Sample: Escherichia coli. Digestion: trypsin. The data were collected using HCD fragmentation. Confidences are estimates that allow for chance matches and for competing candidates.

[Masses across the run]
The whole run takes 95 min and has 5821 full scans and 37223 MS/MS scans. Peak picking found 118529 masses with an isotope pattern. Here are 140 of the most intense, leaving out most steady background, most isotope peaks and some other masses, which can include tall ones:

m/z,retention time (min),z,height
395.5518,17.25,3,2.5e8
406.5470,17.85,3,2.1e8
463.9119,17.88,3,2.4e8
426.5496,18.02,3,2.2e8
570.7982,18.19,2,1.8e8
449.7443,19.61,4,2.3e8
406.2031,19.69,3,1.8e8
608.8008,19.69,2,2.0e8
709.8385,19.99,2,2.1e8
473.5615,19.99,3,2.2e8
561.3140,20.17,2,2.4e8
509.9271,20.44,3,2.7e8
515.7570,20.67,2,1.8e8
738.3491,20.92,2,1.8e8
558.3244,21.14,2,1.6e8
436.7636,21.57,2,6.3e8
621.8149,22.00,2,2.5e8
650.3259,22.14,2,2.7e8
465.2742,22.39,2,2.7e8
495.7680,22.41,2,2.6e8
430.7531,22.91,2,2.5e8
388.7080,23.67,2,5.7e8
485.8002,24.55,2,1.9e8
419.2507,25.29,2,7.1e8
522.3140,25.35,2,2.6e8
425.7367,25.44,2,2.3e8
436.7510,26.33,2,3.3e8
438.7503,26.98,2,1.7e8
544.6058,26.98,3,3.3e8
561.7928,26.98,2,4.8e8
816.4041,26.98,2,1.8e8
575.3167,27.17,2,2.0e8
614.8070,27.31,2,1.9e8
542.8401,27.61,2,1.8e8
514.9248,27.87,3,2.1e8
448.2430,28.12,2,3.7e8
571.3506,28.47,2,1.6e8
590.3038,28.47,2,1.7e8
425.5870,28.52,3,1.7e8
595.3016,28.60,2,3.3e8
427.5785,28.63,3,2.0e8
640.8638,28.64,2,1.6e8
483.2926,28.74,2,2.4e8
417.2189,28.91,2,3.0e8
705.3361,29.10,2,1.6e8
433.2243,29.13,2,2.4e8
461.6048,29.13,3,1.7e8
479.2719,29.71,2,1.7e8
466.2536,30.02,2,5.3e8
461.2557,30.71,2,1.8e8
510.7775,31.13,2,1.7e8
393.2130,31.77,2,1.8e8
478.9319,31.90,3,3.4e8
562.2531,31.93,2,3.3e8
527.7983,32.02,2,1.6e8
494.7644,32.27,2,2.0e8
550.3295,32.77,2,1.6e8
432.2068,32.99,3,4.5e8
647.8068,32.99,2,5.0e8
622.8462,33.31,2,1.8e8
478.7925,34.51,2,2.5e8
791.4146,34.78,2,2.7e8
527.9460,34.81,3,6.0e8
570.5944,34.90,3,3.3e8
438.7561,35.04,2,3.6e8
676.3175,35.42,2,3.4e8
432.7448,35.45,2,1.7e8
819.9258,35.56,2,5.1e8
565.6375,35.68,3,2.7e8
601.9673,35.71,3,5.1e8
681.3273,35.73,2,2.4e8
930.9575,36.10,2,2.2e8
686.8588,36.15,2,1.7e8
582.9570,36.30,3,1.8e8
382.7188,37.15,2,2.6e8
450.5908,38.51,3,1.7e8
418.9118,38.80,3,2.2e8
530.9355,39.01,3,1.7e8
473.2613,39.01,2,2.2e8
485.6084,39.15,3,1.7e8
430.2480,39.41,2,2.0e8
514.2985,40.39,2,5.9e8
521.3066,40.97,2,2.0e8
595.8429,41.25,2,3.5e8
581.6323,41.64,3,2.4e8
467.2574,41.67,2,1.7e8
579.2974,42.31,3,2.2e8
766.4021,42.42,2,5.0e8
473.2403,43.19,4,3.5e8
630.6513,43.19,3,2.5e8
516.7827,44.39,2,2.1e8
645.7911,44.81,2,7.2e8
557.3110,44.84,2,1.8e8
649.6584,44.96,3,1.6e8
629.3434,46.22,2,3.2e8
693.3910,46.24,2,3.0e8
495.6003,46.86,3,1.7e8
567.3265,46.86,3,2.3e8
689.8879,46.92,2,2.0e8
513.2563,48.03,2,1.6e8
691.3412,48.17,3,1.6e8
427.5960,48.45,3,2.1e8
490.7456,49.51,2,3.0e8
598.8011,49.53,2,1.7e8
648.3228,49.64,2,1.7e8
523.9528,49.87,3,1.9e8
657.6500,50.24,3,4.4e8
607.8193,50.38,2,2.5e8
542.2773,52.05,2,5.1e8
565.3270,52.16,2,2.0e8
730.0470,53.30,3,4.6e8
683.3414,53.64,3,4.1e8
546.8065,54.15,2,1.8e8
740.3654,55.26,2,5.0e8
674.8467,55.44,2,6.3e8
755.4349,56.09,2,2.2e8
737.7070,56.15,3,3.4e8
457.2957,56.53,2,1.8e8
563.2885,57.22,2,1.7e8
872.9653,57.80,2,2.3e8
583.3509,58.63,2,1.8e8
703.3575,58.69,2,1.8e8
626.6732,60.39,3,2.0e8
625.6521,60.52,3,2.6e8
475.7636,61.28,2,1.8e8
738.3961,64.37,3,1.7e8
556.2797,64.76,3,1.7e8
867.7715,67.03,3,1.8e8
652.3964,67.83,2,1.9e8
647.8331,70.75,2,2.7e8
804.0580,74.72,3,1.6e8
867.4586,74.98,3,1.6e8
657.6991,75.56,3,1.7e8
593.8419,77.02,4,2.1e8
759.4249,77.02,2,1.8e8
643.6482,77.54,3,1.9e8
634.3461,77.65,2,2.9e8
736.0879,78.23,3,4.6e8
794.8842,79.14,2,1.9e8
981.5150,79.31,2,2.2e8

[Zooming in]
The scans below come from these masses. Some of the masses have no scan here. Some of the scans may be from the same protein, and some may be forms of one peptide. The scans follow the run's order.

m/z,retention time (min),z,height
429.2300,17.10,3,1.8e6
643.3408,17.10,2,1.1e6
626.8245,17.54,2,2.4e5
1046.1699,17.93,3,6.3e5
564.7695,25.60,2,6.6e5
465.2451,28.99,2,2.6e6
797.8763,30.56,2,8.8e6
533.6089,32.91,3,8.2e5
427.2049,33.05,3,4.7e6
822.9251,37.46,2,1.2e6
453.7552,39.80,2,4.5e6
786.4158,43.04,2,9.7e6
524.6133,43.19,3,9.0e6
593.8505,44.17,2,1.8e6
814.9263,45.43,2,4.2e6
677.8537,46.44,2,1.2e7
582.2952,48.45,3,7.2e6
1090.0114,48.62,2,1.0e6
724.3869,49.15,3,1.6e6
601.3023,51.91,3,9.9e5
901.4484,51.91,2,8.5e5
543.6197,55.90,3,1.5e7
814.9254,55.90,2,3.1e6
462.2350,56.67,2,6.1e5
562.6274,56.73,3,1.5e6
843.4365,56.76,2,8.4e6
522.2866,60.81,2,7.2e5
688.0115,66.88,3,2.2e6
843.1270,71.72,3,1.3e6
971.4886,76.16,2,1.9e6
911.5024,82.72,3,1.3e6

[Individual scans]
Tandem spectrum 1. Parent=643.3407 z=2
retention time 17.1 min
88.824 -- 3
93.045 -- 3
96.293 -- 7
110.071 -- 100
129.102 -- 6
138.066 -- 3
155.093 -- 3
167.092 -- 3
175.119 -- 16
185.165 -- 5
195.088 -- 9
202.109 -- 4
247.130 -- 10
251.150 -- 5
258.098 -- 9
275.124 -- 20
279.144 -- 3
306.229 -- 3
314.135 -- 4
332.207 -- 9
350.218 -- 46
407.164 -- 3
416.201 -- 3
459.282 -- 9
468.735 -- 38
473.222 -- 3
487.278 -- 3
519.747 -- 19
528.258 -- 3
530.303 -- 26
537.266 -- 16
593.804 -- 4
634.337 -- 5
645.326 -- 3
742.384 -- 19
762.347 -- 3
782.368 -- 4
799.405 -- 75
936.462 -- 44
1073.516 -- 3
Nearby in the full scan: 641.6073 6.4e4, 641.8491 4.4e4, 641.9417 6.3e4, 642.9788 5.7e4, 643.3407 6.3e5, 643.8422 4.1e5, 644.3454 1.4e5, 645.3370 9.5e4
Possible peptides:
  VLHHGPDNAAVR | 0.99
Peak assignments: 175.12 = y1 | 530.30 = y5 | 645.33 = y6 | 742.38 = y7 | 799.41 = y8 | 936.46 = y9 | 468.74 = y9++ | 1073.52 = y10 | 537.27 = y10++ | 593.80 = y11++ | 350.22 = b3 | 487.28 = b4 | 528.26 = y10-H2O++ | 332.21 = b3-H2O | 185.17 = a2 | 459.28 = a4 | 634.34 = precursor-H2O++ | 167.09 = HG-CO internal | 195.09 = HG internal | 247.13 = HH-CO internal | 251.15 = LH internal | 275.12 = HH internal | 407.16 = HGPD internal | 110.07 = imm(H)

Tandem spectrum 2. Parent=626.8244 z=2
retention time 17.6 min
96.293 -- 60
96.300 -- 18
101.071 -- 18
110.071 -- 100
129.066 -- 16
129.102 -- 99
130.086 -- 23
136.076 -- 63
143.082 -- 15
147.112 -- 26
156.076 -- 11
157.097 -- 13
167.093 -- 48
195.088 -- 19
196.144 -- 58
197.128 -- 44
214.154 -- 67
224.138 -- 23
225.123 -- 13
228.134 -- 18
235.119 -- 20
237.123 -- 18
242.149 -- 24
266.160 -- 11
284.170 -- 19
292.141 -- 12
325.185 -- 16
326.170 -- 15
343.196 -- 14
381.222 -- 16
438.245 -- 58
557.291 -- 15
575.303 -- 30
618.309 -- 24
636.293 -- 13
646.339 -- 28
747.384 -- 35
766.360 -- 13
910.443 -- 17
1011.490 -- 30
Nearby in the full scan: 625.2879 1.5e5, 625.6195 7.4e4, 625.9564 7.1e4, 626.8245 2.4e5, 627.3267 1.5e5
Possible peptides:
  QLTYTAHGPHK | 0.99
Peak assignments: 147.11 = y1 | 284.17 = y2 | 381.22 = y3 | 438.25 = y4 | 575.30 = y5 | 646.34 = y6 | 747.38 = y7 | 910.44 = y8 | 1011.49 = y9 | 242.15 = b2 | 343.20 = b3 | 129.10 = y1-H2O | 130.09 = y1-NH3 | 266.16 = y2-H2O | 224.14 = b2-H2O | 225.12 = b2-NH3 | 325.19 = b3-H2O | 326.17 = b3-NH3 | 101.07 = a1 | 214.15 = a2 | 618.31 = precursor-NH3++ | 167.09 = HG-CO internal | 195.09 = HG internal | 235.12 = PH internal | 292.14 = HGP internal | 110.07 = imm(H) | 136.08 = imm(Y)

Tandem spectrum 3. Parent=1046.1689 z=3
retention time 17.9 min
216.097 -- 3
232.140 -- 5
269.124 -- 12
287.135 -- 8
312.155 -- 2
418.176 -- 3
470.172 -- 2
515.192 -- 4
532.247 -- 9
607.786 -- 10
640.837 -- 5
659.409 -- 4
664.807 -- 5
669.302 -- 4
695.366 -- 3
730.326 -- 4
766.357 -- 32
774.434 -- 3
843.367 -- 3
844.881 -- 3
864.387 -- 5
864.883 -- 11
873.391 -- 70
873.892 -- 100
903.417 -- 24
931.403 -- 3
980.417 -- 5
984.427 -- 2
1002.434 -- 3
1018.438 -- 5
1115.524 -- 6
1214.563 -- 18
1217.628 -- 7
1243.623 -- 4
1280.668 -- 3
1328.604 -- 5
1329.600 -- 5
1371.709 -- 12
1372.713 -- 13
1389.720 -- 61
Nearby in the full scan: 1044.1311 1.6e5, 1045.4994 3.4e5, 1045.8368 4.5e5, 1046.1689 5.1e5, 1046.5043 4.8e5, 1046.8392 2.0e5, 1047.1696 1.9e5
Possible peptides: unknown

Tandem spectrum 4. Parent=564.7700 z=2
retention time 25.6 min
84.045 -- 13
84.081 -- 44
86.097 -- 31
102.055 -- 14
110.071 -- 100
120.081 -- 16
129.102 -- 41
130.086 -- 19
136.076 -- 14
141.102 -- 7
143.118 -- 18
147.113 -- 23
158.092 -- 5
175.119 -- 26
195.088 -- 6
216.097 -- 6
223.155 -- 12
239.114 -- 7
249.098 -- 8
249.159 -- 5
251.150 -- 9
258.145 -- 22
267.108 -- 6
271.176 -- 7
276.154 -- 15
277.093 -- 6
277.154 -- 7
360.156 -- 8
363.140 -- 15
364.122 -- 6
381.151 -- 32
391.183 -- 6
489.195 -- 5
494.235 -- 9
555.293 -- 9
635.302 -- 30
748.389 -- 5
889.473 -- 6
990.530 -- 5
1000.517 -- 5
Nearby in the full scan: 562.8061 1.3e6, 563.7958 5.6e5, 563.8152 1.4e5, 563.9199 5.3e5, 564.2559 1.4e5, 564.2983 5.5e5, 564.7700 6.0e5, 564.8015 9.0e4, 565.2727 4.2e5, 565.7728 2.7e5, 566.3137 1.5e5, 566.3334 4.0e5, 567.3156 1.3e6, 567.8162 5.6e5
Possible peptides:
  NEHIPFDEK | 0.99
Peak assignments: 147.11 = y1 | 276.15 = y2 | 391.18 = y3 | 635.30 = y5 | 748.39 = y6 | 381.15 = b3 | 494.24 = b4 | 129.10 = y1-H2O | 130.09 = y1-NH3 | 258.15 = y2-H2O | 363.14 = b3-H2O | 364.12 = b3-NH3 | 216.10 = a2 | 223.16 = HI-CO internal | 239.11 = EH-CO internal | 249.10 = EH-H2O internal | 251.15 = HI internal | 267.11 = EH internal | 360.16 = PFD internal | 489.20 = PFDE internal | 84.05 = imm(E-H2O) | 84.08 = imm(K-NH3) | 86.10 = imm(L/I) | 102.06 = imm(E) | 110.07 = imm(H) | 120.08 = imm(F)

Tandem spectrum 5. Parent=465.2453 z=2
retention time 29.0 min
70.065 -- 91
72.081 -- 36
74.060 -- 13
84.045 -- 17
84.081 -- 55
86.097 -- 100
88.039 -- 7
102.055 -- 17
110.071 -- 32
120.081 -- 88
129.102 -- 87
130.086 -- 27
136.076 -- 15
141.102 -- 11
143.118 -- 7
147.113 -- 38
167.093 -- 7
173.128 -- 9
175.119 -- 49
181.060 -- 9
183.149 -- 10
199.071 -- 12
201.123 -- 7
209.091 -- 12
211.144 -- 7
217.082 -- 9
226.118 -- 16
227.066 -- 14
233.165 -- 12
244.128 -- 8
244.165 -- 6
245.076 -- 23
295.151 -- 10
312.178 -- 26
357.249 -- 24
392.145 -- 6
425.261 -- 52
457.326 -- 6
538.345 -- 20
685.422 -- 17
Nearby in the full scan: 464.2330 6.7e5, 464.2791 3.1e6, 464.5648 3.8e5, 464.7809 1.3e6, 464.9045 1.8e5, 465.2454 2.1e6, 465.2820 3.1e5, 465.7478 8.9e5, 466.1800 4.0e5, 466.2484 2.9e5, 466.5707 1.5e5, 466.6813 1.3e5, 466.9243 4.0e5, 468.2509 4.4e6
Possible peptides:
  EDFIIHR | 0.99
Peak assignments: 175.12 = y1 | 312.18 = y2 | 425.26 = y3 | 538.35 = y4 | 245.08 = b2 | 392.15 = b3 | 295.15 = y2-NH3 | 227.07 = b2-H2O | 102.06 = a1 | 217.08 = a2 | 84.05 = imm(E-H2O) | 86.10 = imm(L/I) | 88.04 = imm(D) | 110.07 = imm(H) | 120.08 = imm(F)

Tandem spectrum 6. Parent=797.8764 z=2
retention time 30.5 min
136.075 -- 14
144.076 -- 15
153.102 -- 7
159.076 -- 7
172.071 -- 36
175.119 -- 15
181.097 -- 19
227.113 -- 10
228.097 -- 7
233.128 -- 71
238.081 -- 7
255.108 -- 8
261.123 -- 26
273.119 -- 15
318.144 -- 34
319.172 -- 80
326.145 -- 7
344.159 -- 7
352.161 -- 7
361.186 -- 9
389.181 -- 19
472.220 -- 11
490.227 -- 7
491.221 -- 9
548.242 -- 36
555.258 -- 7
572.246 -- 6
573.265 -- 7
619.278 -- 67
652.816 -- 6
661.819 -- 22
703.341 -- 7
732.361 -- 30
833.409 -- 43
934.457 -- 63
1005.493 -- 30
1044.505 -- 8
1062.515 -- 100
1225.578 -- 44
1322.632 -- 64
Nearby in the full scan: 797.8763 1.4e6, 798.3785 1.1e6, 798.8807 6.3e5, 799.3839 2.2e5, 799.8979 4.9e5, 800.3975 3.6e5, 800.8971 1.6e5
Possible peptides:
  (+57.02)-GGTPYGATTIAGGDGSR | 0.70
  something else | 0.30
Peak assignments: 175.12 = y1 | 319.17 = y3 | 491.22 = y5 | 548.24 = y6 | 619.28 = y7 | 732.36 = y8 | 833.41 = y9 | 934.46 = y10 | 1005.49 = y11 | 1062.52 = y12 | 1225.58 = y13 | 1322.63 = y14 | 661.82 = y14++ | 172.07 = b2 | 273.12 = b3 | 1044.51 = y12-H2O | 652.82 = y14-H2O++ | 703.34 = y15-H2O++ | 255.11 = b3-H2O | 352.16 = b4-H2O | 572.25 = b6-H2O | 144.08 = a2 | 159.08 = GT internal | 233.13 = PY-CO internal | 261.12 = PY internal | 318.14 = PYG internal | 389.18 = PYGA internal | 490.23 = PYGAT internal | 136.08 = imm(Y)

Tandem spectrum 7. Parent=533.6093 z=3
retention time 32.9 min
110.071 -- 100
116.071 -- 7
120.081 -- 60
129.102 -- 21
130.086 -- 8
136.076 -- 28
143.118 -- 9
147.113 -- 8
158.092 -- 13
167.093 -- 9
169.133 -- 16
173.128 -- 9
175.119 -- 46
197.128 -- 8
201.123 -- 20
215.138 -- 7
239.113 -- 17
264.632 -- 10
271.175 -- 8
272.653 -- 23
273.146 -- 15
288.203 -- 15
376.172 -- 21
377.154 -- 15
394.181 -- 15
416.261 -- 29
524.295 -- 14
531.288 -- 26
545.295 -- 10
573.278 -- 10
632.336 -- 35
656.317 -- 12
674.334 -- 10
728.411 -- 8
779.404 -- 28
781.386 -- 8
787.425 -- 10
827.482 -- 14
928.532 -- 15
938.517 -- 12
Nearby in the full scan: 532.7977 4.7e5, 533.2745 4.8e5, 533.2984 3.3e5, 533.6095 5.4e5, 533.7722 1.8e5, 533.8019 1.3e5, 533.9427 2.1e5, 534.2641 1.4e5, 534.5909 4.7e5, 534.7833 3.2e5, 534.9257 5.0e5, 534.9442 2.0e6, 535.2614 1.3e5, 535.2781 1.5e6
Possible peptides:
  QQHPVTQFTDQLR via the M+1 peak | 0.99
Peak assignments: 175.12 = y1 | 288.20 = y2 | 416.26 = y3 | 531.29 = y4 | 632.34 = y5 | 779.40 = y6 | 394.18 = b3 | 158.09 = y1-NH3 | 271.18 = y2-NH3 | 239.11 = b2-H2O | 376.17 = b3-H2O | 377.15 = b3-NH3 | 573.28 = b5-NH3 | 169.13 = PV-CO internal | 173.13 = VT-CO internal | 197.13 = PV internal | 201.12 = VT internal | 110.07 = imm(H) | 120.08 = imm(F)

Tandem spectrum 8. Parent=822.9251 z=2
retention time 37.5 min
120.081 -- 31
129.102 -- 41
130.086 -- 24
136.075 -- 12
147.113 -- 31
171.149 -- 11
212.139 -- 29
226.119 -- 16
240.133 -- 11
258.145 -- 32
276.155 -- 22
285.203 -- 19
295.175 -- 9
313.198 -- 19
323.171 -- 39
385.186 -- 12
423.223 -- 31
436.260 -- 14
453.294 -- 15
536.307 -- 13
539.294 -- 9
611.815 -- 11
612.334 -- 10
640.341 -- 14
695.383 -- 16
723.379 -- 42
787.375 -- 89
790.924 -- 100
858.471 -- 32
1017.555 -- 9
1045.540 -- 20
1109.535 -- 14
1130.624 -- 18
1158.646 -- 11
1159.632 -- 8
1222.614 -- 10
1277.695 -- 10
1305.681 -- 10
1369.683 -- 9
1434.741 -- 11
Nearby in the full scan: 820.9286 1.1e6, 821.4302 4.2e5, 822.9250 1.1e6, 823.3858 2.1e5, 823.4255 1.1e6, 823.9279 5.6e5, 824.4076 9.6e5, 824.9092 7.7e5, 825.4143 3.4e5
Possible peptides:
  (+57.02)-RVPETM(+15.99)PPQLFEK | 0.70
  something else | 0.30
Peak assignments: 147.11 = y1 | 276.16 = y2 | 423.22 = y3 | 536.31 = y4 | 858.47 = y7 | 313.20 = b2 | 539.29 = b4 | 640.34 = b5 | 787.38 = b6 | 1109.54 = b9 | 1222.61 = b10 | 611.82 = b10++ | 1369.68 = b11 | 129.10 = y1-H2O | 130.09 = y1-NH3 | 258.15 = y2-H2O | 723.38 = b6-CH4SO | 385.19 = b6-H2O++ | 1045.54 = b9-CH4SO | 1434.74 = b12-CH4SO | 285.20 = a2 | 790.92 = precursor-CH4SO++ | 226.12 = PQ internal | 323.17 = PPQ internal | 120.08 = imm(F)

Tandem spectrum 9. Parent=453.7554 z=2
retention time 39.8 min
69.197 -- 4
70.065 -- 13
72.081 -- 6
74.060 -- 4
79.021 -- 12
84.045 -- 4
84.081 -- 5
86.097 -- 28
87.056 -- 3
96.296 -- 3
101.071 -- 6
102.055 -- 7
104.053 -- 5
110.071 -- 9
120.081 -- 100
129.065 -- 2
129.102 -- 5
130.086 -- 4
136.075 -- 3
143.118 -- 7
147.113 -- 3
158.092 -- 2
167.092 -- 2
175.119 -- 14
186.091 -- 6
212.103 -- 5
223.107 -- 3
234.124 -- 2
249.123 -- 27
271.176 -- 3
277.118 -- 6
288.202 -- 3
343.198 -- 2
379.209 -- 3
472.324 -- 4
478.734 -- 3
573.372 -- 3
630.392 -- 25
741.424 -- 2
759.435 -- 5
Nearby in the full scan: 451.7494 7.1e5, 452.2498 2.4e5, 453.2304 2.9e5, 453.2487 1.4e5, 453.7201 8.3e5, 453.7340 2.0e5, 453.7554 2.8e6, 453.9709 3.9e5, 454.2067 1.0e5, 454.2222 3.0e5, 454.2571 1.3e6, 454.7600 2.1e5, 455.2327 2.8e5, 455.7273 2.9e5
Possible peptides:
  FEGTALLR | 0.99
Peak assignments: 175.12 = y1 | 288.20 = y2 | 472.32 = y4 | 573.37 = y5 | 630.39 = y6 | 759.44 = y7 | 277.12 = b2 | 158.09 = y1-NH3 | 271.18 = y2-NH3 | 741.42 = y7-H2O | 249.12 = a2 | 343.20 = GTAL internal | 74.06 = imm(T) | 84.05 = imm(E-H2O) | 86.10 = imm(L/I) | 102.06 = imm(E) | 120.08 = imm(F)

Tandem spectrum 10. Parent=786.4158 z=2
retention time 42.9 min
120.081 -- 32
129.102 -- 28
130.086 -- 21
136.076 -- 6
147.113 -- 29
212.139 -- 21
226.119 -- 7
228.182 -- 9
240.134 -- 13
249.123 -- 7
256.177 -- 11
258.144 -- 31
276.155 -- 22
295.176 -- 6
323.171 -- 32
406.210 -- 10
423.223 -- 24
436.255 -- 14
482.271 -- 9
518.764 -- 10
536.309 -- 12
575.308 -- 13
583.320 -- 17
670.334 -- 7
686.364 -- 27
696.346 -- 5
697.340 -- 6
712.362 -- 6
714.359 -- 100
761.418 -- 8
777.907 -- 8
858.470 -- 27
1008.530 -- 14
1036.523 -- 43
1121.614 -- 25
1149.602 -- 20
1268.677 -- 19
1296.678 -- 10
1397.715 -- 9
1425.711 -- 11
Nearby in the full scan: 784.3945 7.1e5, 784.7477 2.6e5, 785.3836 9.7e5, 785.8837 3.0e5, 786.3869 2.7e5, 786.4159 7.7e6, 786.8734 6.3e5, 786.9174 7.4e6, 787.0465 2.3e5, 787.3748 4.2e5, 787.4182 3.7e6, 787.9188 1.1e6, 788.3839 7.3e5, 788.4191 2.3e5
Possible peptides:
  RVPETMPPQLFEK | 0.99
Peak assignments: 147.11 = y1 | 276.16 = y2 | 423.22 = y3 | 536.31 = y4 | 761.42 = y6 | 858.47 = y7 | 256.18 = b2 | 482.27 = b4 | 583.32 = b5 | 714.36 = b6 | 406.21 = b7++ | 1036.52 = b9 | 518.76 = b9++ | 1149.60 = b10 | 575.31 = b10++ | 1296.68 = b11 | 1425.71 = b12 | 129.10 = y1-H2O | 130.09 = y1-NH3 | 258.14 = y2-H2O | 1397.72 = y12-H2O | 696.35 = b6-H2O | 228.18 = a2 | 686.36 = a6 | 1008.53 = a9 | 1121.61 = a10 | 1268.68 = a11 | 777.91 = precursor-NH3++ | 226.12 = PQ internal | 323.17 = PPQ internal | 436.26 = PPQL internal | 712.36 = PPQLFE internal | 120.08 = imm(F)

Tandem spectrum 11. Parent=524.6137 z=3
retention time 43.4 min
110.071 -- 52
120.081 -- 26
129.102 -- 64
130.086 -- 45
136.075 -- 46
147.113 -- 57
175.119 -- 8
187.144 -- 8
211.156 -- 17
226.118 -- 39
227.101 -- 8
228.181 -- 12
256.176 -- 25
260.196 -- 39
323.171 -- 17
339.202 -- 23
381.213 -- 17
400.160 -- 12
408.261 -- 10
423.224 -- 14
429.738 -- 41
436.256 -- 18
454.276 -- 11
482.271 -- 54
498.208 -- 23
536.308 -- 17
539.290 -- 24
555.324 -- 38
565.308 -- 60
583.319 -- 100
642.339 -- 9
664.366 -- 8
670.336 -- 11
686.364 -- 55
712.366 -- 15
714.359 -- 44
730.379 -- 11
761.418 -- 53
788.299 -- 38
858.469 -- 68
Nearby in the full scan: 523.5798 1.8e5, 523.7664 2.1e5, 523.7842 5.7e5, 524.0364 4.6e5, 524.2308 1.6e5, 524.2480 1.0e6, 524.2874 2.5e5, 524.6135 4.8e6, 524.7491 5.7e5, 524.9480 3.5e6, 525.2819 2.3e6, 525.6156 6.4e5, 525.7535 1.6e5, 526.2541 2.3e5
Same neutral mass as scan 10, in a different charge state and at about the same time. Recurring here: scan 10's b4, b5, b6, y1, y3, y4, y6 and y7.
Possible peptides:
  RVPETMPPQLFEK | 0.99
Peak assignments: 147.11 = y1 | 423.22 = y3 | 536.31 = y4 | 664.37 = y5 | 761.42 = y6 | 381.21 = y6++ | 858.47 = y7 | 429.74 = y7++ | 256.18 = b2 | 482.27 = b4 | 583.32 = b5 | 714.36 = b6 | 129.10 = y1-H2O | 130.09 = y1-NH3 | 120.08 = b2-NH3++ | 565.31 = b5-H2O | 228.18 = a2 | 454.28 = a4 | 555.32 = a5 | 686.36 = a6 | 226.12 = PQ internal | 227.10 = PE internal | 323.17 = PPQ internal | 339.20 = PQL internal | 436.26 = PPQL internal | 712.37 = PPQLFE internal

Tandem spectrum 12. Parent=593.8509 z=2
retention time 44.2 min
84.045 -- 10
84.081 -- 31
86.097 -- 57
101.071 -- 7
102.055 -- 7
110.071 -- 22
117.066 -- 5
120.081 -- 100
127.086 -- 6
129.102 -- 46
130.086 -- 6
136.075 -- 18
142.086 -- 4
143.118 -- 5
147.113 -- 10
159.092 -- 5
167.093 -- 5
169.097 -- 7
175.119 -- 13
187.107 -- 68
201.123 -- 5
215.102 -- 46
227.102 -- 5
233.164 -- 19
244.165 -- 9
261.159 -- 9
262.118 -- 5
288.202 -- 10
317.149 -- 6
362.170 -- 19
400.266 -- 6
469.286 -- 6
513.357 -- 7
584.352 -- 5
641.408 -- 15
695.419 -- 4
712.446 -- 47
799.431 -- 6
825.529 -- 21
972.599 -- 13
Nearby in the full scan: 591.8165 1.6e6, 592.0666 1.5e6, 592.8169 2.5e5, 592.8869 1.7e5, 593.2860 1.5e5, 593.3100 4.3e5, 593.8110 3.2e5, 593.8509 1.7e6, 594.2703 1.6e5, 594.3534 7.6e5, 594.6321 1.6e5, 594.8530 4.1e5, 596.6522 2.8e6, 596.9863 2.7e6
Possible peptides:
  DVFLAQIRPK | 0.99
Peak assignments: 147.11 = y1 | 244.17 = y2 | 400.27 = y3 | 641.41 = y5 | 712.45 = y6 | 825.53 = y7 | 972.60 = y8 | 215.10 = b2 | 362.17 = b3 | 129.10 = y1-H2O | 130.09 = y1-NH3 | 695.42 = y6-NH3 | 187.11 = a2 | 233.16 = FL-CO internal | 261.16 = FL internal | 469.29 = AQIR internal | 84.05 = imm(Q-NH3) | 84.08 = imm(K-NH3) | 86.10 = imm(L/I) | 101.07 = imm(Q) | 120.08 = imm(F)

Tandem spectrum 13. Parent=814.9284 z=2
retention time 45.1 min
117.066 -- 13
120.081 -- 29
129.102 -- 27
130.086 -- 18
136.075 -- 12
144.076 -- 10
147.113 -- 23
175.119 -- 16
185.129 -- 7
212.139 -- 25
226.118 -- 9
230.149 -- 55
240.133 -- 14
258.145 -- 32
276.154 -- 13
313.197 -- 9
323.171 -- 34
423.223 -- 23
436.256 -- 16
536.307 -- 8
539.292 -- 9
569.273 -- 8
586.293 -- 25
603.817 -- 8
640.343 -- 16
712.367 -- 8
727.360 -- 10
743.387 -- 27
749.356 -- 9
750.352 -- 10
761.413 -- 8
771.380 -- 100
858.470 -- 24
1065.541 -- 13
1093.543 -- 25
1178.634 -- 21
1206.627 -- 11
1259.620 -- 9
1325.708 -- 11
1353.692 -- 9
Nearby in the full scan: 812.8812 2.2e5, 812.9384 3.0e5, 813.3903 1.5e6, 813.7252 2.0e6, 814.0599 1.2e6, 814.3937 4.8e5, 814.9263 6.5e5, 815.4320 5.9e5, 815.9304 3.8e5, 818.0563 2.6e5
Against scan 11, this peptide measures about 57.02 Da heavier. Shared peaks include scan 11's y1, y3, y4, y6 and y7. Shifted by that mass: scan 11's b2 to 313.20, b4 to 539.29, b5 to 640.34, b6 to 771.38.
Possible peptides:
  (+57.02)-RVPETMPPQLFEK | 0.65
  something else | 0.35
Peak assignments: 147.11 = y1 | 276.15 = y2 | 423.22 = y3 | 536.31 = y4 | 761.41 = y6 | 858.47 = y7 | 313.20 = b2 | 539.29 = b4 | 640.34 = b5 | 771.38 = b6 | 1093.54 = b9 | 1206.63 = b10 | 603.82 = b10++ | 1353.69 = b11 | 129.10 = y1-H2O | 130.09 = y1-NH3 | 258.15 = y2-H2O | 743.39 = a6 | 1178.63 = a10 | 1325.71 = a11 | 226.12 = PQ internal | 323.17 = PPQ internal | 436.26 = PPQL internal | 712.37 = PPQLFE internal | 120.08 = imm(F)

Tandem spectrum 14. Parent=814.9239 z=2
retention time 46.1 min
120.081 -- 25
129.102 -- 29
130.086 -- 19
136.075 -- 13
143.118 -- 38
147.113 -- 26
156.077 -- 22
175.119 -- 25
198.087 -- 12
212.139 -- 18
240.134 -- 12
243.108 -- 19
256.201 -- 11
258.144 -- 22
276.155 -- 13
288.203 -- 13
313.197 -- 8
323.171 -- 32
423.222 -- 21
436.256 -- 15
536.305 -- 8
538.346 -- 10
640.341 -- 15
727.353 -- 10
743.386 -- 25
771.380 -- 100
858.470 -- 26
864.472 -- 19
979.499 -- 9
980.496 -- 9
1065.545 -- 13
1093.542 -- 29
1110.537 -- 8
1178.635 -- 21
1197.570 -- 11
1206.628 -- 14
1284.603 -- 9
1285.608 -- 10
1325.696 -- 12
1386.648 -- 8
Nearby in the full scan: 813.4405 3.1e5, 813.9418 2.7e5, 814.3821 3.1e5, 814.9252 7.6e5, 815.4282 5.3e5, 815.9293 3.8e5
Compared with scan 11, the neutral mass is about 57.01 Da heavier. Recurring here: that scan's y1, y3, y4 and y7. Shifted by that mass: that scan's b2 to 313.20, b5 to 640.34, b6 to 771.38.
Possible peptides:
  (+57.02)-RVPETMPPQLFEK | 0.70
  something else | 0.30
Peak assignments: 147.11 = y1 | 276.16 = y2 | 423.22 = y3 | 536.31 = y4 | 858.47 = y7 | 313.20 = b2 | 640.34 = b5 | 771.38 = b6 | 1093.54 = b9 | 1206.63 = b10 | 129.10 = y1-H2O | 130.09 = y1-NH3 | 258.14 = y2-H2O | 743.39 = a6 | 1065.55 = a9 | 1178.64 = a10 | 323.17 = PPQ internal | 436.26 = PPQL internal | 120.08 = imm(F)

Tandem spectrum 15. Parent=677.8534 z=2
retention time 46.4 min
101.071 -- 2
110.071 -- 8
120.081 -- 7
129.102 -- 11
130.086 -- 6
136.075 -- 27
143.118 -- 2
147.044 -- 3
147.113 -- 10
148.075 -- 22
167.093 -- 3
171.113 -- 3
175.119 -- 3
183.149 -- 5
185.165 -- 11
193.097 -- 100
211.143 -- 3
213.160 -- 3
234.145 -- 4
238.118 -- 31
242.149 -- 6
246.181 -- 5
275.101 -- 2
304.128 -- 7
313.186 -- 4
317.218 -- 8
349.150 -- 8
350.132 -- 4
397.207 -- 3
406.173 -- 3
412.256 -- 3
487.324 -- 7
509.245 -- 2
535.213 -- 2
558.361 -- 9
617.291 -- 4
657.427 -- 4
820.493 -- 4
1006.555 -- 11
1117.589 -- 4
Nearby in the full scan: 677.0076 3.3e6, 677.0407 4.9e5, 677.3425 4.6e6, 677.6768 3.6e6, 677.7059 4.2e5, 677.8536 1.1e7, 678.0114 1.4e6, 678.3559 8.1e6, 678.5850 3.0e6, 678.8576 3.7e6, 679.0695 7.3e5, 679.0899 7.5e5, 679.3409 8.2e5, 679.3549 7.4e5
Possible peptides:
  (+57.02)-YQGEYVAGLAVK | 0.75
  something else | 0.25
Peak assignments: 147.11 = y1 | 246.18 = y2 | 317.22 = y3 | 487.32 = y5 | 558.36 = y6 | 657.43 = y7 | 820.49 = y8 | 1006.56 = y10 | 349.15 = b2 | 406.17 = b3 | 535.21 = b4 | 129.10 = y1-H2O | 130.09 = y1-NH3 | 1117.59 = y11-NH3 | 193.10 = a1 | 143.12 = VA-CO internal | 171.11 = VA internal | 242.15 = AGL internal | 313.19 = AGLA internal | 350.13 = GEY internal | 101.07 = imm(Q) | 136.08 = imm(Y)

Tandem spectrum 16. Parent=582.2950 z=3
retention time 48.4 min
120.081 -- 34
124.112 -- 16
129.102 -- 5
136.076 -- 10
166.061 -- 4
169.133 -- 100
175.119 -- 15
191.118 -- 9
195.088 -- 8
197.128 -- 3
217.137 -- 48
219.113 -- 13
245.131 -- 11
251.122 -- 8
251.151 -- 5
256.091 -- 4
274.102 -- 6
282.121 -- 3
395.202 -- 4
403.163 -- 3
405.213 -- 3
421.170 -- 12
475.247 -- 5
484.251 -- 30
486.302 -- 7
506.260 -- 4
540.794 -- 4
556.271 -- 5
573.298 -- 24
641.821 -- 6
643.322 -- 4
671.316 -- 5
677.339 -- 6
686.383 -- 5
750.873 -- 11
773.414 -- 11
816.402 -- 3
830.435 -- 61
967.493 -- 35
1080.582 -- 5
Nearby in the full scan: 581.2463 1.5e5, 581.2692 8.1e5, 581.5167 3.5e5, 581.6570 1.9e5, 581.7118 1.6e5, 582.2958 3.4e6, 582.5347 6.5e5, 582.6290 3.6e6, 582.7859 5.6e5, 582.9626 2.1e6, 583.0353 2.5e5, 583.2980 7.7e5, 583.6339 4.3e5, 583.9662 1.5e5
Possible peptides:
  LMFASDIHGSLPATER | 0.99
Peak assignments: 175.12 = y1 | 405.21 = y3 | 573.30 = y5 | 686.38 = y6 | 773.41 = y7 | 830.44 = y8 | 967.49 = y9 | 484.25 = y9++ | 1080.58 = y10 | 540.79 = y10++ | 641.82 = y12++ | 677.34 = y13++ | 750.87 = y14++ | 816.40 = y15++ | 245.13 = b2 | 556.27 = y5-NH3 | 475.25 = y9-H2O++ | 217.14 = a2 | 191.12 = FA-CO internal | 195.09 = HG internal | 219.11 = FA internal | 251.15 = IH internal | 256.09 = ASD-H2O internal | 274.10 = ASD internal | 282.12 = HGS internal | 395.20 = IHGS internal | 421.17 = FASD internal | 120.08 = imm(F)

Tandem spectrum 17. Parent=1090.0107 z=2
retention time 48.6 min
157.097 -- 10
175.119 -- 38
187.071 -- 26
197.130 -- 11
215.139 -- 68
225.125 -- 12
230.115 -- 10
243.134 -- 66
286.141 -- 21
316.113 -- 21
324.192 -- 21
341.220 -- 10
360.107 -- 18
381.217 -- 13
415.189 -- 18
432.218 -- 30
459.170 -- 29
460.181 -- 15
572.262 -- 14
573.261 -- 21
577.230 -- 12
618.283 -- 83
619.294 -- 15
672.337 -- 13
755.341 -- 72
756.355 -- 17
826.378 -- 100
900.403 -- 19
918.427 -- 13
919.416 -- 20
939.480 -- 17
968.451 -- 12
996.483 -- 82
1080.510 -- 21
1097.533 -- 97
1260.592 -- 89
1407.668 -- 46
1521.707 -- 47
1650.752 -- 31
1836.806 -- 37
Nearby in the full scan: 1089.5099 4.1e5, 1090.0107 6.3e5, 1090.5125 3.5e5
Possible peptides: not identified

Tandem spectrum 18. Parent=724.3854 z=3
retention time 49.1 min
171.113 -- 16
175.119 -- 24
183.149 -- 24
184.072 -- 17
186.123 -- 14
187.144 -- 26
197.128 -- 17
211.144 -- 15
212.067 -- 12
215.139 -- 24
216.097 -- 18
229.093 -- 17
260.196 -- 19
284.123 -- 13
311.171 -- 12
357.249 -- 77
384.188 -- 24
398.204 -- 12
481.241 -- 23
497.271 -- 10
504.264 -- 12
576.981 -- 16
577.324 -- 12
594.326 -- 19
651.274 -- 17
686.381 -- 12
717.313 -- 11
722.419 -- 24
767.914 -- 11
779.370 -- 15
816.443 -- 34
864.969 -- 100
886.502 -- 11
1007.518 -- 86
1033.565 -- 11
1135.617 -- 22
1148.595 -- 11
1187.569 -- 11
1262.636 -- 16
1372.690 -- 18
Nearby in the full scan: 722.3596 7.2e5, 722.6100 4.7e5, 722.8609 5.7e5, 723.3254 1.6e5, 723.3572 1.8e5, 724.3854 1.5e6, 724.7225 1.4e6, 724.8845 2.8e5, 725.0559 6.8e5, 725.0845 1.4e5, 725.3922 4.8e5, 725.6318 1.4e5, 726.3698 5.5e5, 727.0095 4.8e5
Possible peptides: not identified

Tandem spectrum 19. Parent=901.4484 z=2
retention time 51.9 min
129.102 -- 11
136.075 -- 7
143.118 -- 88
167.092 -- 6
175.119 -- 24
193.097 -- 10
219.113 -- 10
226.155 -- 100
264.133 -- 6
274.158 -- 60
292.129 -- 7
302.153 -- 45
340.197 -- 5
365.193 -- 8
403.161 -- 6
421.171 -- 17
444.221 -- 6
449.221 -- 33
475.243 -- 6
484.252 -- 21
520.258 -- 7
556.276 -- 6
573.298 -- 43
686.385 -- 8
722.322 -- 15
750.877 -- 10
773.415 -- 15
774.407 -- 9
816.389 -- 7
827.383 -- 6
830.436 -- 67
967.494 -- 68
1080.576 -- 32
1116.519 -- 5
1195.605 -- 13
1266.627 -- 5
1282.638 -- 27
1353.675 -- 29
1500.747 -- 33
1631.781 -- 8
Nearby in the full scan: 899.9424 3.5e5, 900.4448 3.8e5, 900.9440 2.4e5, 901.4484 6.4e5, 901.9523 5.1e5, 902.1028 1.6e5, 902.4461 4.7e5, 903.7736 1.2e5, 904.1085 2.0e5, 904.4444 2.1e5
Against scan 16, the neutral mass is about 57.02 Da heavier. Shared peaks include that scan's y6, y7, y8, y9, y9++, y10, y14++ and y15++. Moved by the same mass: scan 16's b2 to 302.15.
Possible peptides:
  (+57.02)-LMFASDIHGSLPATER | 0.85
  something else | 0.15
Peak assignments: 175.12 = y1 | 573.30 = y5 | 686.39 = y6 | 773.42 = y7 | 830.44 = y8 | 967.49 = y9 | 484.25 = y9++ | 1080.58 = y10 | 1195.61 = y11 | 1282.64 = y12 | 1353.68 = y13 | 1500.75 = y14 | 750.88 = y14++ | 1631.78 = y15 | 816.39 = y15++ | 302.15 = b2 | 449.22 = b3 | 520.26 = b4 | 722.32 = b6 | 1116.52 = b10 | 556.28 = y5-NH3 | 475.24 = y9-H2O++ | 143.12 = a1 | 274.16 = a2 | 219.11 = FA internal | 421.17 = FASD internal

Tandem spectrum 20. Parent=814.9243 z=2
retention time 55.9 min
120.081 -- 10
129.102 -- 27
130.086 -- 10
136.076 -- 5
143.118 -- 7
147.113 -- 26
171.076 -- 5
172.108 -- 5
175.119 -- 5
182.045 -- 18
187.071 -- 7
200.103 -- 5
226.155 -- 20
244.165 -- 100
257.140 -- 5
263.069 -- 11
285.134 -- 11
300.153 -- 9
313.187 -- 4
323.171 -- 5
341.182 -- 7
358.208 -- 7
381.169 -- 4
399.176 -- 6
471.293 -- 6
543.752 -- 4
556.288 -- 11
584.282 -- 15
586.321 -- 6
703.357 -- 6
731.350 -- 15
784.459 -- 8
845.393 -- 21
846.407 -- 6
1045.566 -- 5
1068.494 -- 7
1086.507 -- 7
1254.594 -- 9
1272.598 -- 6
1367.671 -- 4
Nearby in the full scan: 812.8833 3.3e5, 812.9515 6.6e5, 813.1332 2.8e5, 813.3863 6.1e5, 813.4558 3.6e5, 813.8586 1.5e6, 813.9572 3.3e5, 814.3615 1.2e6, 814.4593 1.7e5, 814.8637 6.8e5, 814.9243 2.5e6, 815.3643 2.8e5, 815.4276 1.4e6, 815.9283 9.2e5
Possible peptides:
  GEIFHFNPGSVSIPK | 0.99
Peak assignments: 147.11 = y1 | 244.17 = y2 | 784.46 = y8 | 1045.57 = y10 | 187.07 = b2 | 300.15 = b3 | 584.28 = b5 | 731.35 = b6 | 845.39 = b7 | 1086.51 = b10 | 543.75 = b10++ | 1272.60 = b12 | 129.10 = y1-H2O | 130.09 = y1-NH3 | 226.16 = y2-H2O | 1068.49 = b10-H2O | 1254.59 = b12-H2O | 1367.67 = b13-H2O | 556.29 = a5 | 703.36 = a6 | 257.14 = FH-CO internal | 285.13 = FH internal | 341.18 = PGSV internal | 399.18 = HFN internal | 120.08 = imm(F)

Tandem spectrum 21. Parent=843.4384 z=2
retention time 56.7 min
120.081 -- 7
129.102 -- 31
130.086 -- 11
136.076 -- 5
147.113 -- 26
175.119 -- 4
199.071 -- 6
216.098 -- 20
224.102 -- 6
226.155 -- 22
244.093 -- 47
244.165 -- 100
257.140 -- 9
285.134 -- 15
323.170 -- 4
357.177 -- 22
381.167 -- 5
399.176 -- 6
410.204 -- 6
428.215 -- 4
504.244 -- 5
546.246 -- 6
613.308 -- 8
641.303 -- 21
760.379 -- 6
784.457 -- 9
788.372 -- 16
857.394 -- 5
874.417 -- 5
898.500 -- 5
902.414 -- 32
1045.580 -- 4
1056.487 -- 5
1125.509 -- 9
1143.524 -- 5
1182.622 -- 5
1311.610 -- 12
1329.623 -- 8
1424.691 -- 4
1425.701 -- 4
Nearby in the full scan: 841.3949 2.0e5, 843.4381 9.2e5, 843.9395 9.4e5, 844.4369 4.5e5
Against scan 20, the neutral mass is about 57.03 Da heavier. The peaks in common include that scan's y1, y2 and y8. Shifted by that mass: that scan's b2 to 244.09, b3 to 357.18, b5 to 641.30, b6 to 788.37, b7 to 902.41.
Possible peptides:
  (+57.02)-GEIFHFNPGSVSIPK | 0.70
  something else | 0.30
Peak assignments: 147.11 = y1 | 244.17 = y2 | 784.46 = y8 | 898.50 = y9 | 1182.62 = y11 | 244.09 = b2 | 357.18 = b3 | 504.24 = b4 | 641.30 = b5 | 788.37 = b6 | 902.41 = b7 | 1056.49 = b9 | 1143.52 = b10 | 1329.62 = b12 | 129.10 = y1-H2O | 130.09 = y1-NH3 | 226.16 = y2-H2O | 1125.51 = b10-H2O | 1311.61 = b12-H2O | 1424.69 = b13-H2O | 216.10 = a2 | 613.31 = a5 | 760.38 = a6 | 874.42 = a7 | 257.14 = FH-CO internal | 285.13 = FH internal | 399.18 = HFN internal | 428.22 = PGSVS internal | 546.25 = FHFN internal | 120.08 = imm(F) | 1425.70 = b13-H2O M+1

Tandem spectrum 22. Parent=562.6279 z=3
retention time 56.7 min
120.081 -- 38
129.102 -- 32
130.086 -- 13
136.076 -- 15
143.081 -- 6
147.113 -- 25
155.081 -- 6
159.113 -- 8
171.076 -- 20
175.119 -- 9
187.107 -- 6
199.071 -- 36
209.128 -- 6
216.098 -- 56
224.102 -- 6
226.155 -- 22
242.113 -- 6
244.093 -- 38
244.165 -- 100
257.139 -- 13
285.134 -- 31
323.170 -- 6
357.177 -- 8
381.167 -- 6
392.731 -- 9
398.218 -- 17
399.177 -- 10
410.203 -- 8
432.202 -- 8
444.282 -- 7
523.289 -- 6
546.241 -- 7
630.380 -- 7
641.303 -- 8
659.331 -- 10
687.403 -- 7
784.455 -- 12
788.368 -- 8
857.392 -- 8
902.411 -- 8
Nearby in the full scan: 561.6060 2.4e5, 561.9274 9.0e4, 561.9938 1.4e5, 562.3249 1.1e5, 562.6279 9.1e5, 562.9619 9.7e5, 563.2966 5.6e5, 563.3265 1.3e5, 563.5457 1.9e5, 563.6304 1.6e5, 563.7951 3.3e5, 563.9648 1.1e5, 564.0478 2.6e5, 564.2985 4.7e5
Against scan 20, the neutral mass is about 57.03 Da heavier. Recurring here: scan 20's y1, y2 and y8. Shifted by that mass: scan 20's b2 to 244.09, b3 to 357.18, b5 to 641.30, b6 to 788.37, b7 to 902.41.
Possible peptides:
  (+57.02)-GEIFHFNPGSVSIPK | 0.70
  something else | 0.30
Peak assignments: 147.11 = y1 | 244.17 = y2 | 444.28 = y4 | 630.38 = y6 | 687.40 = y7 | 784.46 = y8 | 392.73 = y8++ | 523.29 = y10++ | 244.09 = b2 | 357.18 = b3 | 641.30 = b5 | 788.37 = b6 | 902.41 = b7 | 129.10 = y1-H2O | 130.09 = y1-NH3 | 226.16 = y2-H2O | 216.10 = a2 | 155.08 = PG internal | 159.11 = SV-CO internal | 187.11 = SV internal | 224.10 = PGS-H2O internal | 242.11 = PGS internal | 257.14 = FH-CO internal | 285.13 = FH internal | 398.22 = IFH internal | 399.18 = HFN internal | 432.20 = FHF internal | 546.24 = FHFN internal | 120.08 = imm(F)

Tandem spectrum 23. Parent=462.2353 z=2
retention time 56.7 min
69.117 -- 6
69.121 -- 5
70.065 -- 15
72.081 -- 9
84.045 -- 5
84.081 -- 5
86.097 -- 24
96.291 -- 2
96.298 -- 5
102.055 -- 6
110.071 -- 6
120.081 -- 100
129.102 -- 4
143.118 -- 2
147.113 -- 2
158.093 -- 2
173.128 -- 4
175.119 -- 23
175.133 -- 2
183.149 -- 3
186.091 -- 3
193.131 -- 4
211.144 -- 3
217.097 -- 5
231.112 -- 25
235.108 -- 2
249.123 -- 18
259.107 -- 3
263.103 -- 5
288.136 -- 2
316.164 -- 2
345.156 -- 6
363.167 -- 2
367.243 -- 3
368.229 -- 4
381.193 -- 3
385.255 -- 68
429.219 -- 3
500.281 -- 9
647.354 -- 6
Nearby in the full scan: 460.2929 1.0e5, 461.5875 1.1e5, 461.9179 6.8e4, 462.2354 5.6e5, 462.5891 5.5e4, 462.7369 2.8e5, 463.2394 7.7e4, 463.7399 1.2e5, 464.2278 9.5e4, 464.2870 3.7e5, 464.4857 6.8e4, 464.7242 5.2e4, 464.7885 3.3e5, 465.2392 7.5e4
Possible peptides:
  EFFDPLR | 0.98
Peak assignments: 175.12 = y1 | 385.26 = y3 | 500.28 = y4 | 647.35 = y5 | 158.09 = y1-NH3 | 367.24 = y3-H2O | 368.23 = y3-NH3 | 259.11 = b2-H2O | 102.06 = a1 | 249.12 = a2 | 183.15 = PL-CO internal | 211.14 = PL internal | 235.11 = FD-CO internal | 263.10 = FD internal | 70.07 = imm(P) | 84.05 = imm(E-H2O) | 86.10 = imm(L/I) | 120.08 = imm(F)

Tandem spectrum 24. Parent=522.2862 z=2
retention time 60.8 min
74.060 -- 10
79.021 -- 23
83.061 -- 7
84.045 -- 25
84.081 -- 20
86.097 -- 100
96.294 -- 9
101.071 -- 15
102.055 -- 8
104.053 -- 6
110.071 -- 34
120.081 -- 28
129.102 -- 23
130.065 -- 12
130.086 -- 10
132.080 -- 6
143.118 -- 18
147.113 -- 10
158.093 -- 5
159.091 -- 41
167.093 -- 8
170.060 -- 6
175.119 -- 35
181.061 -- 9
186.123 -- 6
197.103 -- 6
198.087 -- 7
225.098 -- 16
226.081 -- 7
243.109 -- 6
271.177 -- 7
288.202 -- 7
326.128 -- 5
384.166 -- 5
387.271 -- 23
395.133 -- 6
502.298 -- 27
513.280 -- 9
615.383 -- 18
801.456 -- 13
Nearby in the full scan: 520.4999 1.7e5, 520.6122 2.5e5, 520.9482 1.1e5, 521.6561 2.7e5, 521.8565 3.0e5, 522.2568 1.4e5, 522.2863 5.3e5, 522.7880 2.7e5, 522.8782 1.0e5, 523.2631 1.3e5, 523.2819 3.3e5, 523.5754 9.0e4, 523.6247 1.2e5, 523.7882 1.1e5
Possible peptides:
  QNWLDVIR | 0.99
Peak assignments: 175.12 = y1 | 288.20 = y2 | 387.27 = y3 | 502.30 = y4 | 615.38 = y5 | 801.46 = y6 | 243.11 = b2 | 158.09 = y1-NH3 | 271.18 = y2-NH3 | 225.10 = b2-H2O | 226.08 = b2-NH3 | 101.07 = a1 | 513.28 = precursor-H2O++ | 84.05 = imm(Q-NH3) | 86.10 = imm(L/I) | 159.09 = imm(W)

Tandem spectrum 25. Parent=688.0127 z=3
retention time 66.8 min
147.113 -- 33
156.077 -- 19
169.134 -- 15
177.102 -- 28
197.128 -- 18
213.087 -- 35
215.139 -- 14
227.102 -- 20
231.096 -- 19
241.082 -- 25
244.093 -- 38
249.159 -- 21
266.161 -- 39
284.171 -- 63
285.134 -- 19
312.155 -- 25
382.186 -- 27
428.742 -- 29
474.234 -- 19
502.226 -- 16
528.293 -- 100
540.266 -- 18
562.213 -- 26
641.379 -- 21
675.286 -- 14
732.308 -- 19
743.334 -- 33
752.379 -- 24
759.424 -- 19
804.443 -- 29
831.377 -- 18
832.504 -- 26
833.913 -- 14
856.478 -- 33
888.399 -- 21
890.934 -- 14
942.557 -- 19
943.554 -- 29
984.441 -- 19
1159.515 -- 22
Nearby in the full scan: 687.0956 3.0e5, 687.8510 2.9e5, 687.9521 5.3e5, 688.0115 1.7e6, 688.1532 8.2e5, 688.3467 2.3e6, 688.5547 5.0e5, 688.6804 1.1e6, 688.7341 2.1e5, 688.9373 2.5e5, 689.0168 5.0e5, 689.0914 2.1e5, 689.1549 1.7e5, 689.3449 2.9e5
Possible peptides:
  DQFFHGVGVDGVYLPFHK | 0.99
Peak assignments: 147.11 = y1 | 284.17 = y2 | 528.29 = y4 | 641.38 = y5 | 804.44 = y6 | 244.09 = b2 | 675.29 = b5 | 732.31 = b6 | 831.38 = b7 | 888.40 = b8 | 1159.52 = b11 | 266.16 = y2-H2O | 382.19 = PFH internal

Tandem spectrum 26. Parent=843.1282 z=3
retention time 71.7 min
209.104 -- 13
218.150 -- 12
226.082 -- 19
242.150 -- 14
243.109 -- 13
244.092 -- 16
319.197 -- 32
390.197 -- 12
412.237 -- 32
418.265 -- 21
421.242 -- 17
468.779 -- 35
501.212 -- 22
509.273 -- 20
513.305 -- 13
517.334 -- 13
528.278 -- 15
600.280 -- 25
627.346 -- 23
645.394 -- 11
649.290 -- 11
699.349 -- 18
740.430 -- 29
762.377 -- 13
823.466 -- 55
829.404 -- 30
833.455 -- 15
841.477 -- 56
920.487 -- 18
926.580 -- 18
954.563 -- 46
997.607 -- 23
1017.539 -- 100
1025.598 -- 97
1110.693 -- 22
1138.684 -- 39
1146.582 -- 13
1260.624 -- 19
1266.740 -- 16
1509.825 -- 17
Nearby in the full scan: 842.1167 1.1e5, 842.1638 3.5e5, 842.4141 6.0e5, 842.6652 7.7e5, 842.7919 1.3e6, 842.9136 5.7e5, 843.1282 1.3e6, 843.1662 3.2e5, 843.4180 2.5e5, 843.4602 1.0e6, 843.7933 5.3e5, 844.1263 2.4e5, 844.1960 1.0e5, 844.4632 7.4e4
Possible peptides: not identified

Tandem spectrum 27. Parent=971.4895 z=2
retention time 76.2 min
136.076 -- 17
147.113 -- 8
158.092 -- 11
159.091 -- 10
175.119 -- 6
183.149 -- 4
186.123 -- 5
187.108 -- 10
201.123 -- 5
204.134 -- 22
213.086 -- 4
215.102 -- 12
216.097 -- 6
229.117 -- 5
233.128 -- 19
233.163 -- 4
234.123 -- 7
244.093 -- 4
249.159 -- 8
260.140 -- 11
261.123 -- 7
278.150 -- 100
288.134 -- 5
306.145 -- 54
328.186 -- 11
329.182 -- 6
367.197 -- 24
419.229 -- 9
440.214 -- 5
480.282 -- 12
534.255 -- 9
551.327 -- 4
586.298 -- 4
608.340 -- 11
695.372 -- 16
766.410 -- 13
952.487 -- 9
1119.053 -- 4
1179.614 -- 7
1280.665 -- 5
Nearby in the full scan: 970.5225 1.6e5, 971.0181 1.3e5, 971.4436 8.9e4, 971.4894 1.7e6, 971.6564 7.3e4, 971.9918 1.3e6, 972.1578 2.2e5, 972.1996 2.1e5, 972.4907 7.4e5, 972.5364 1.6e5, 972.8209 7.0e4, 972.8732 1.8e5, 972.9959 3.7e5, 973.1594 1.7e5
Possible peptides:
  (+57.02)-TFLDQTGGLWASGALYGK | 0.70
  something else | 0.30
Peak assignments: 147.11 = y1 | 204.13 = y2 | 367.20 = y3 | 480.28 = y4 | 608.34 = y6 | 695.37 = y7 | 766.41 = y8 | 952.49 = y9 | 1179.61 = y12 | 1280.67 = y13 | 306.15 = b2 | 419.23 = b3 | 534.26 = b4 | 186.12 = y2-H2O | 187.11 = y2-NH3 | 288.13 = b2-H2O | 278.15 = a2 | 201.12 = LD-CO internal | 216.10 = TGG internal | 229.12 = LD internal | 244.09 = DQ internal | 329.18 = TGGL internal | 136.08 = imm(Y) | 159.09 = imm(W)

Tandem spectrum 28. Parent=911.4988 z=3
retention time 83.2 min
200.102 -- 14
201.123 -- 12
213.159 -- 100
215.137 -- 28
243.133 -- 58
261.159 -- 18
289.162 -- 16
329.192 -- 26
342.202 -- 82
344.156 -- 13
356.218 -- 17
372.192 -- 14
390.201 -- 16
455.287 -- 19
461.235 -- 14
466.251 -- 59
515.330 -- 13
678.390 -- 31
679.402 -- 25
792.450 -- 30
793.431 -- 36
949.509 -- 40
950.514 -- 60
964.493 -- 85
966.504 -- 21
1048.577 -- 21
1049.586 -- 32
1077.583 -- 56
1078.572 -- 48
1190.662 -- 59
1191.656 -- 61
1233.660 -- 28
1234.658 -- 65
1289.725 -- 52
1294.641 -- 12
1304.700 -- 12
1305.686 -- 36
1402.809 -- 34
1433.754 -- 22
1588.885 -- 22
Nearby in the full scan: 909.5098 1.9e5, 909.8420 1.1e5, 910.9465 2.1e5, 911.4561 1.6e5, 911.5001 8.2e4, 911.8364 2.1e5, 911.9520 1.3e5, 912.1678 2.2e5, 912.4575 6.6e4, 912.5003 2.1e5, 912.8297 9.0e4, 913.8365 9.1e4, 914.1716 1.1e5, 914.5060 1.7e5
Possible peptides:
  VLELFAQSGAQWLVILGDVLNHGPR | 0.99
Peak assignments: 329.19 = y3 | 466.25 = y4 | 792.45 = y7 | 964.49 = y9 | 1077.58 = y10 | 1190.66 = y11 | 1289.73 = y12 | 1402.81 = y13 | 1588.89 = y14 | 213.16 = b2 | 342.20 = b3 | 455.29 = b4 | 200.10 = AQ internal | 215.14 = LE-CO internal | 243.13 = LE internal | 261.16 = LF internal | 344.16 = AQSG internal | 356.22 = LEL internal | 372.19 = ELF-H2O internal | 390.20 = ELF internal | 1191.66 = y11 M+1
Another precursor seems to contribute: DSWGAAGQVGVDYLINR (2+), giving 289.16 = y2 | 515.33 = y4 | 678.39 = y5 | 949.51 = y8 | 1048.58 = y9 | 1233.66 = y11 | 1304.70 = y12

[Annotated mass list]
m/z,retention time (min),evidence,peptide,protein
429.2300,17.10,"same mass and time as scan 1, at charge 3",VLHHGPDNAAVR,gluQ
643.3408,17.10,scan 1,VLHHGPDNAAVR,gluQ
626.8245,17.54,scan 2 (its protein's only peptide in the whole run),QLTYTAHGPHK,recF (rests on one peptide)
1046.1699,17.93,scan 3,unknown,-
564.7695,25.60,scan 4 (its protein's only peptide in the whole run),NEHIPFDEK,ptsA (rests on one peptide)
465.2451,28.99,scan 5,EDFIIHR,gluQ
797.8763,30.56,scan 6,(+57.02)-GGTPYGATTIAGGDGSR (uncertain),"wrbA (or a close relative), if the peptide is right"
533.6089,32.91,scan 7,QQHPVTQFTDQLR via the M+1 peak,gluQ
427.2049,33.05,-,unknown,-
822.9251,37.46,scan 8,(+57.02)-RVPETM(+15.99)PPQLFEK (uncertain),"wrbA, if the peptide is right"
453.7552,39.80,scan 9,FEGTALLR,lptF
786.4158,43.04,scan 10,RVPETMPPQLFEK,wrbA
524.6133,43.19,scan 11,RVPETMPPQLFEK,wrbA
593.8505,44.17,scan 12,DVFLAQIRPK,lptF
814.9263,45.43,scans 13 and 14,(+57.02)-RVPETMPPQLFEK (uncertain),"wrbA, if the peptide is right"
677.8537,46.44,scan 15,(+57.02)-YQGEYVAGLAVK (uncertain),"wrbA (or a close relative), if the peptide is right"
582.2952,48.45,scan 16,LMFASDIHGSLPATER,yfcE
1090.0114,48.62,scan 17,unknown,-
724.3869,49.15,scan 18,unknown,-
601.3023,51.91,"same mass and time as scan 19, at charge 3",(+57.02)-LMFASDIHGSLPATER,yfcE
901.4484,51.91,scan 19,(+57.02)-LMFASDIHGSLPATER,yfcE
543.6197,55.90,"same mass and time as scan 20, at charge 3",GEIFHFNPGSVSIPK,yfcE
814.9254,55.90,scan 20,GEIFHFNPGSVSIPK,yfcE
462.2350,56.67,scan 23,EFFDPLR,yjjU
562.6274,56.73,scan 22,(+57.02)-GEIFHFNPGSVSIPK (uncertain),"yfcE, if the peptide is right"
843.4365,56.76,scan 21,(+57.02)-GEIFHFNPGSVSIPK (uncertain),"yfcE, if the peptide is right"
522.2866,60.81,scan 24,QNWLDVIR,yjjU
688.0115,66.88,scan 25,DQFFHGVGVDGVYLPFHK,mdaB
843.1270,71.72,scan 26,unknown,-
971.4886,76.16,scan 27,(+57.02)-TFLDQTGGLWASGALYGK (uncertain),"wrbA (or a close relative), if the peptide is right"
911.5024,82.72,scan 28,VLELFAQSGAQWLVILGDVLNHGPR,yfcE

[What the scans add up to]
- Scans 1, 5 and 7: 3 peptides of Glutamyl-Q tRNA(Asp) synthetase (gluQ, Q8X909). These scans cover residues 131-142, 145-157 and 169-175 of its 308 residues.
- Scans 9 and 12: 2 peptides of Lipopolysaccharide export system permease protein LptF (lptF, P0AFA0). These scans cover residues 171-180 and 213-220 of its 366 residues.
- Scans 16, 19, 20 and 28: 3 peptides of Phosphodiesterase YfcE (yfcE, P67097). These scans cover residues 4-44 and 137-151 of its 184 residues. Scans 21 and 22 may belong here too.
- Scans 23 and 24: 2 peptides of Uncharacterized protein YjjU (yjjU, P39407). These scans cover residues 90-96 and 154-161 of its 357 residues.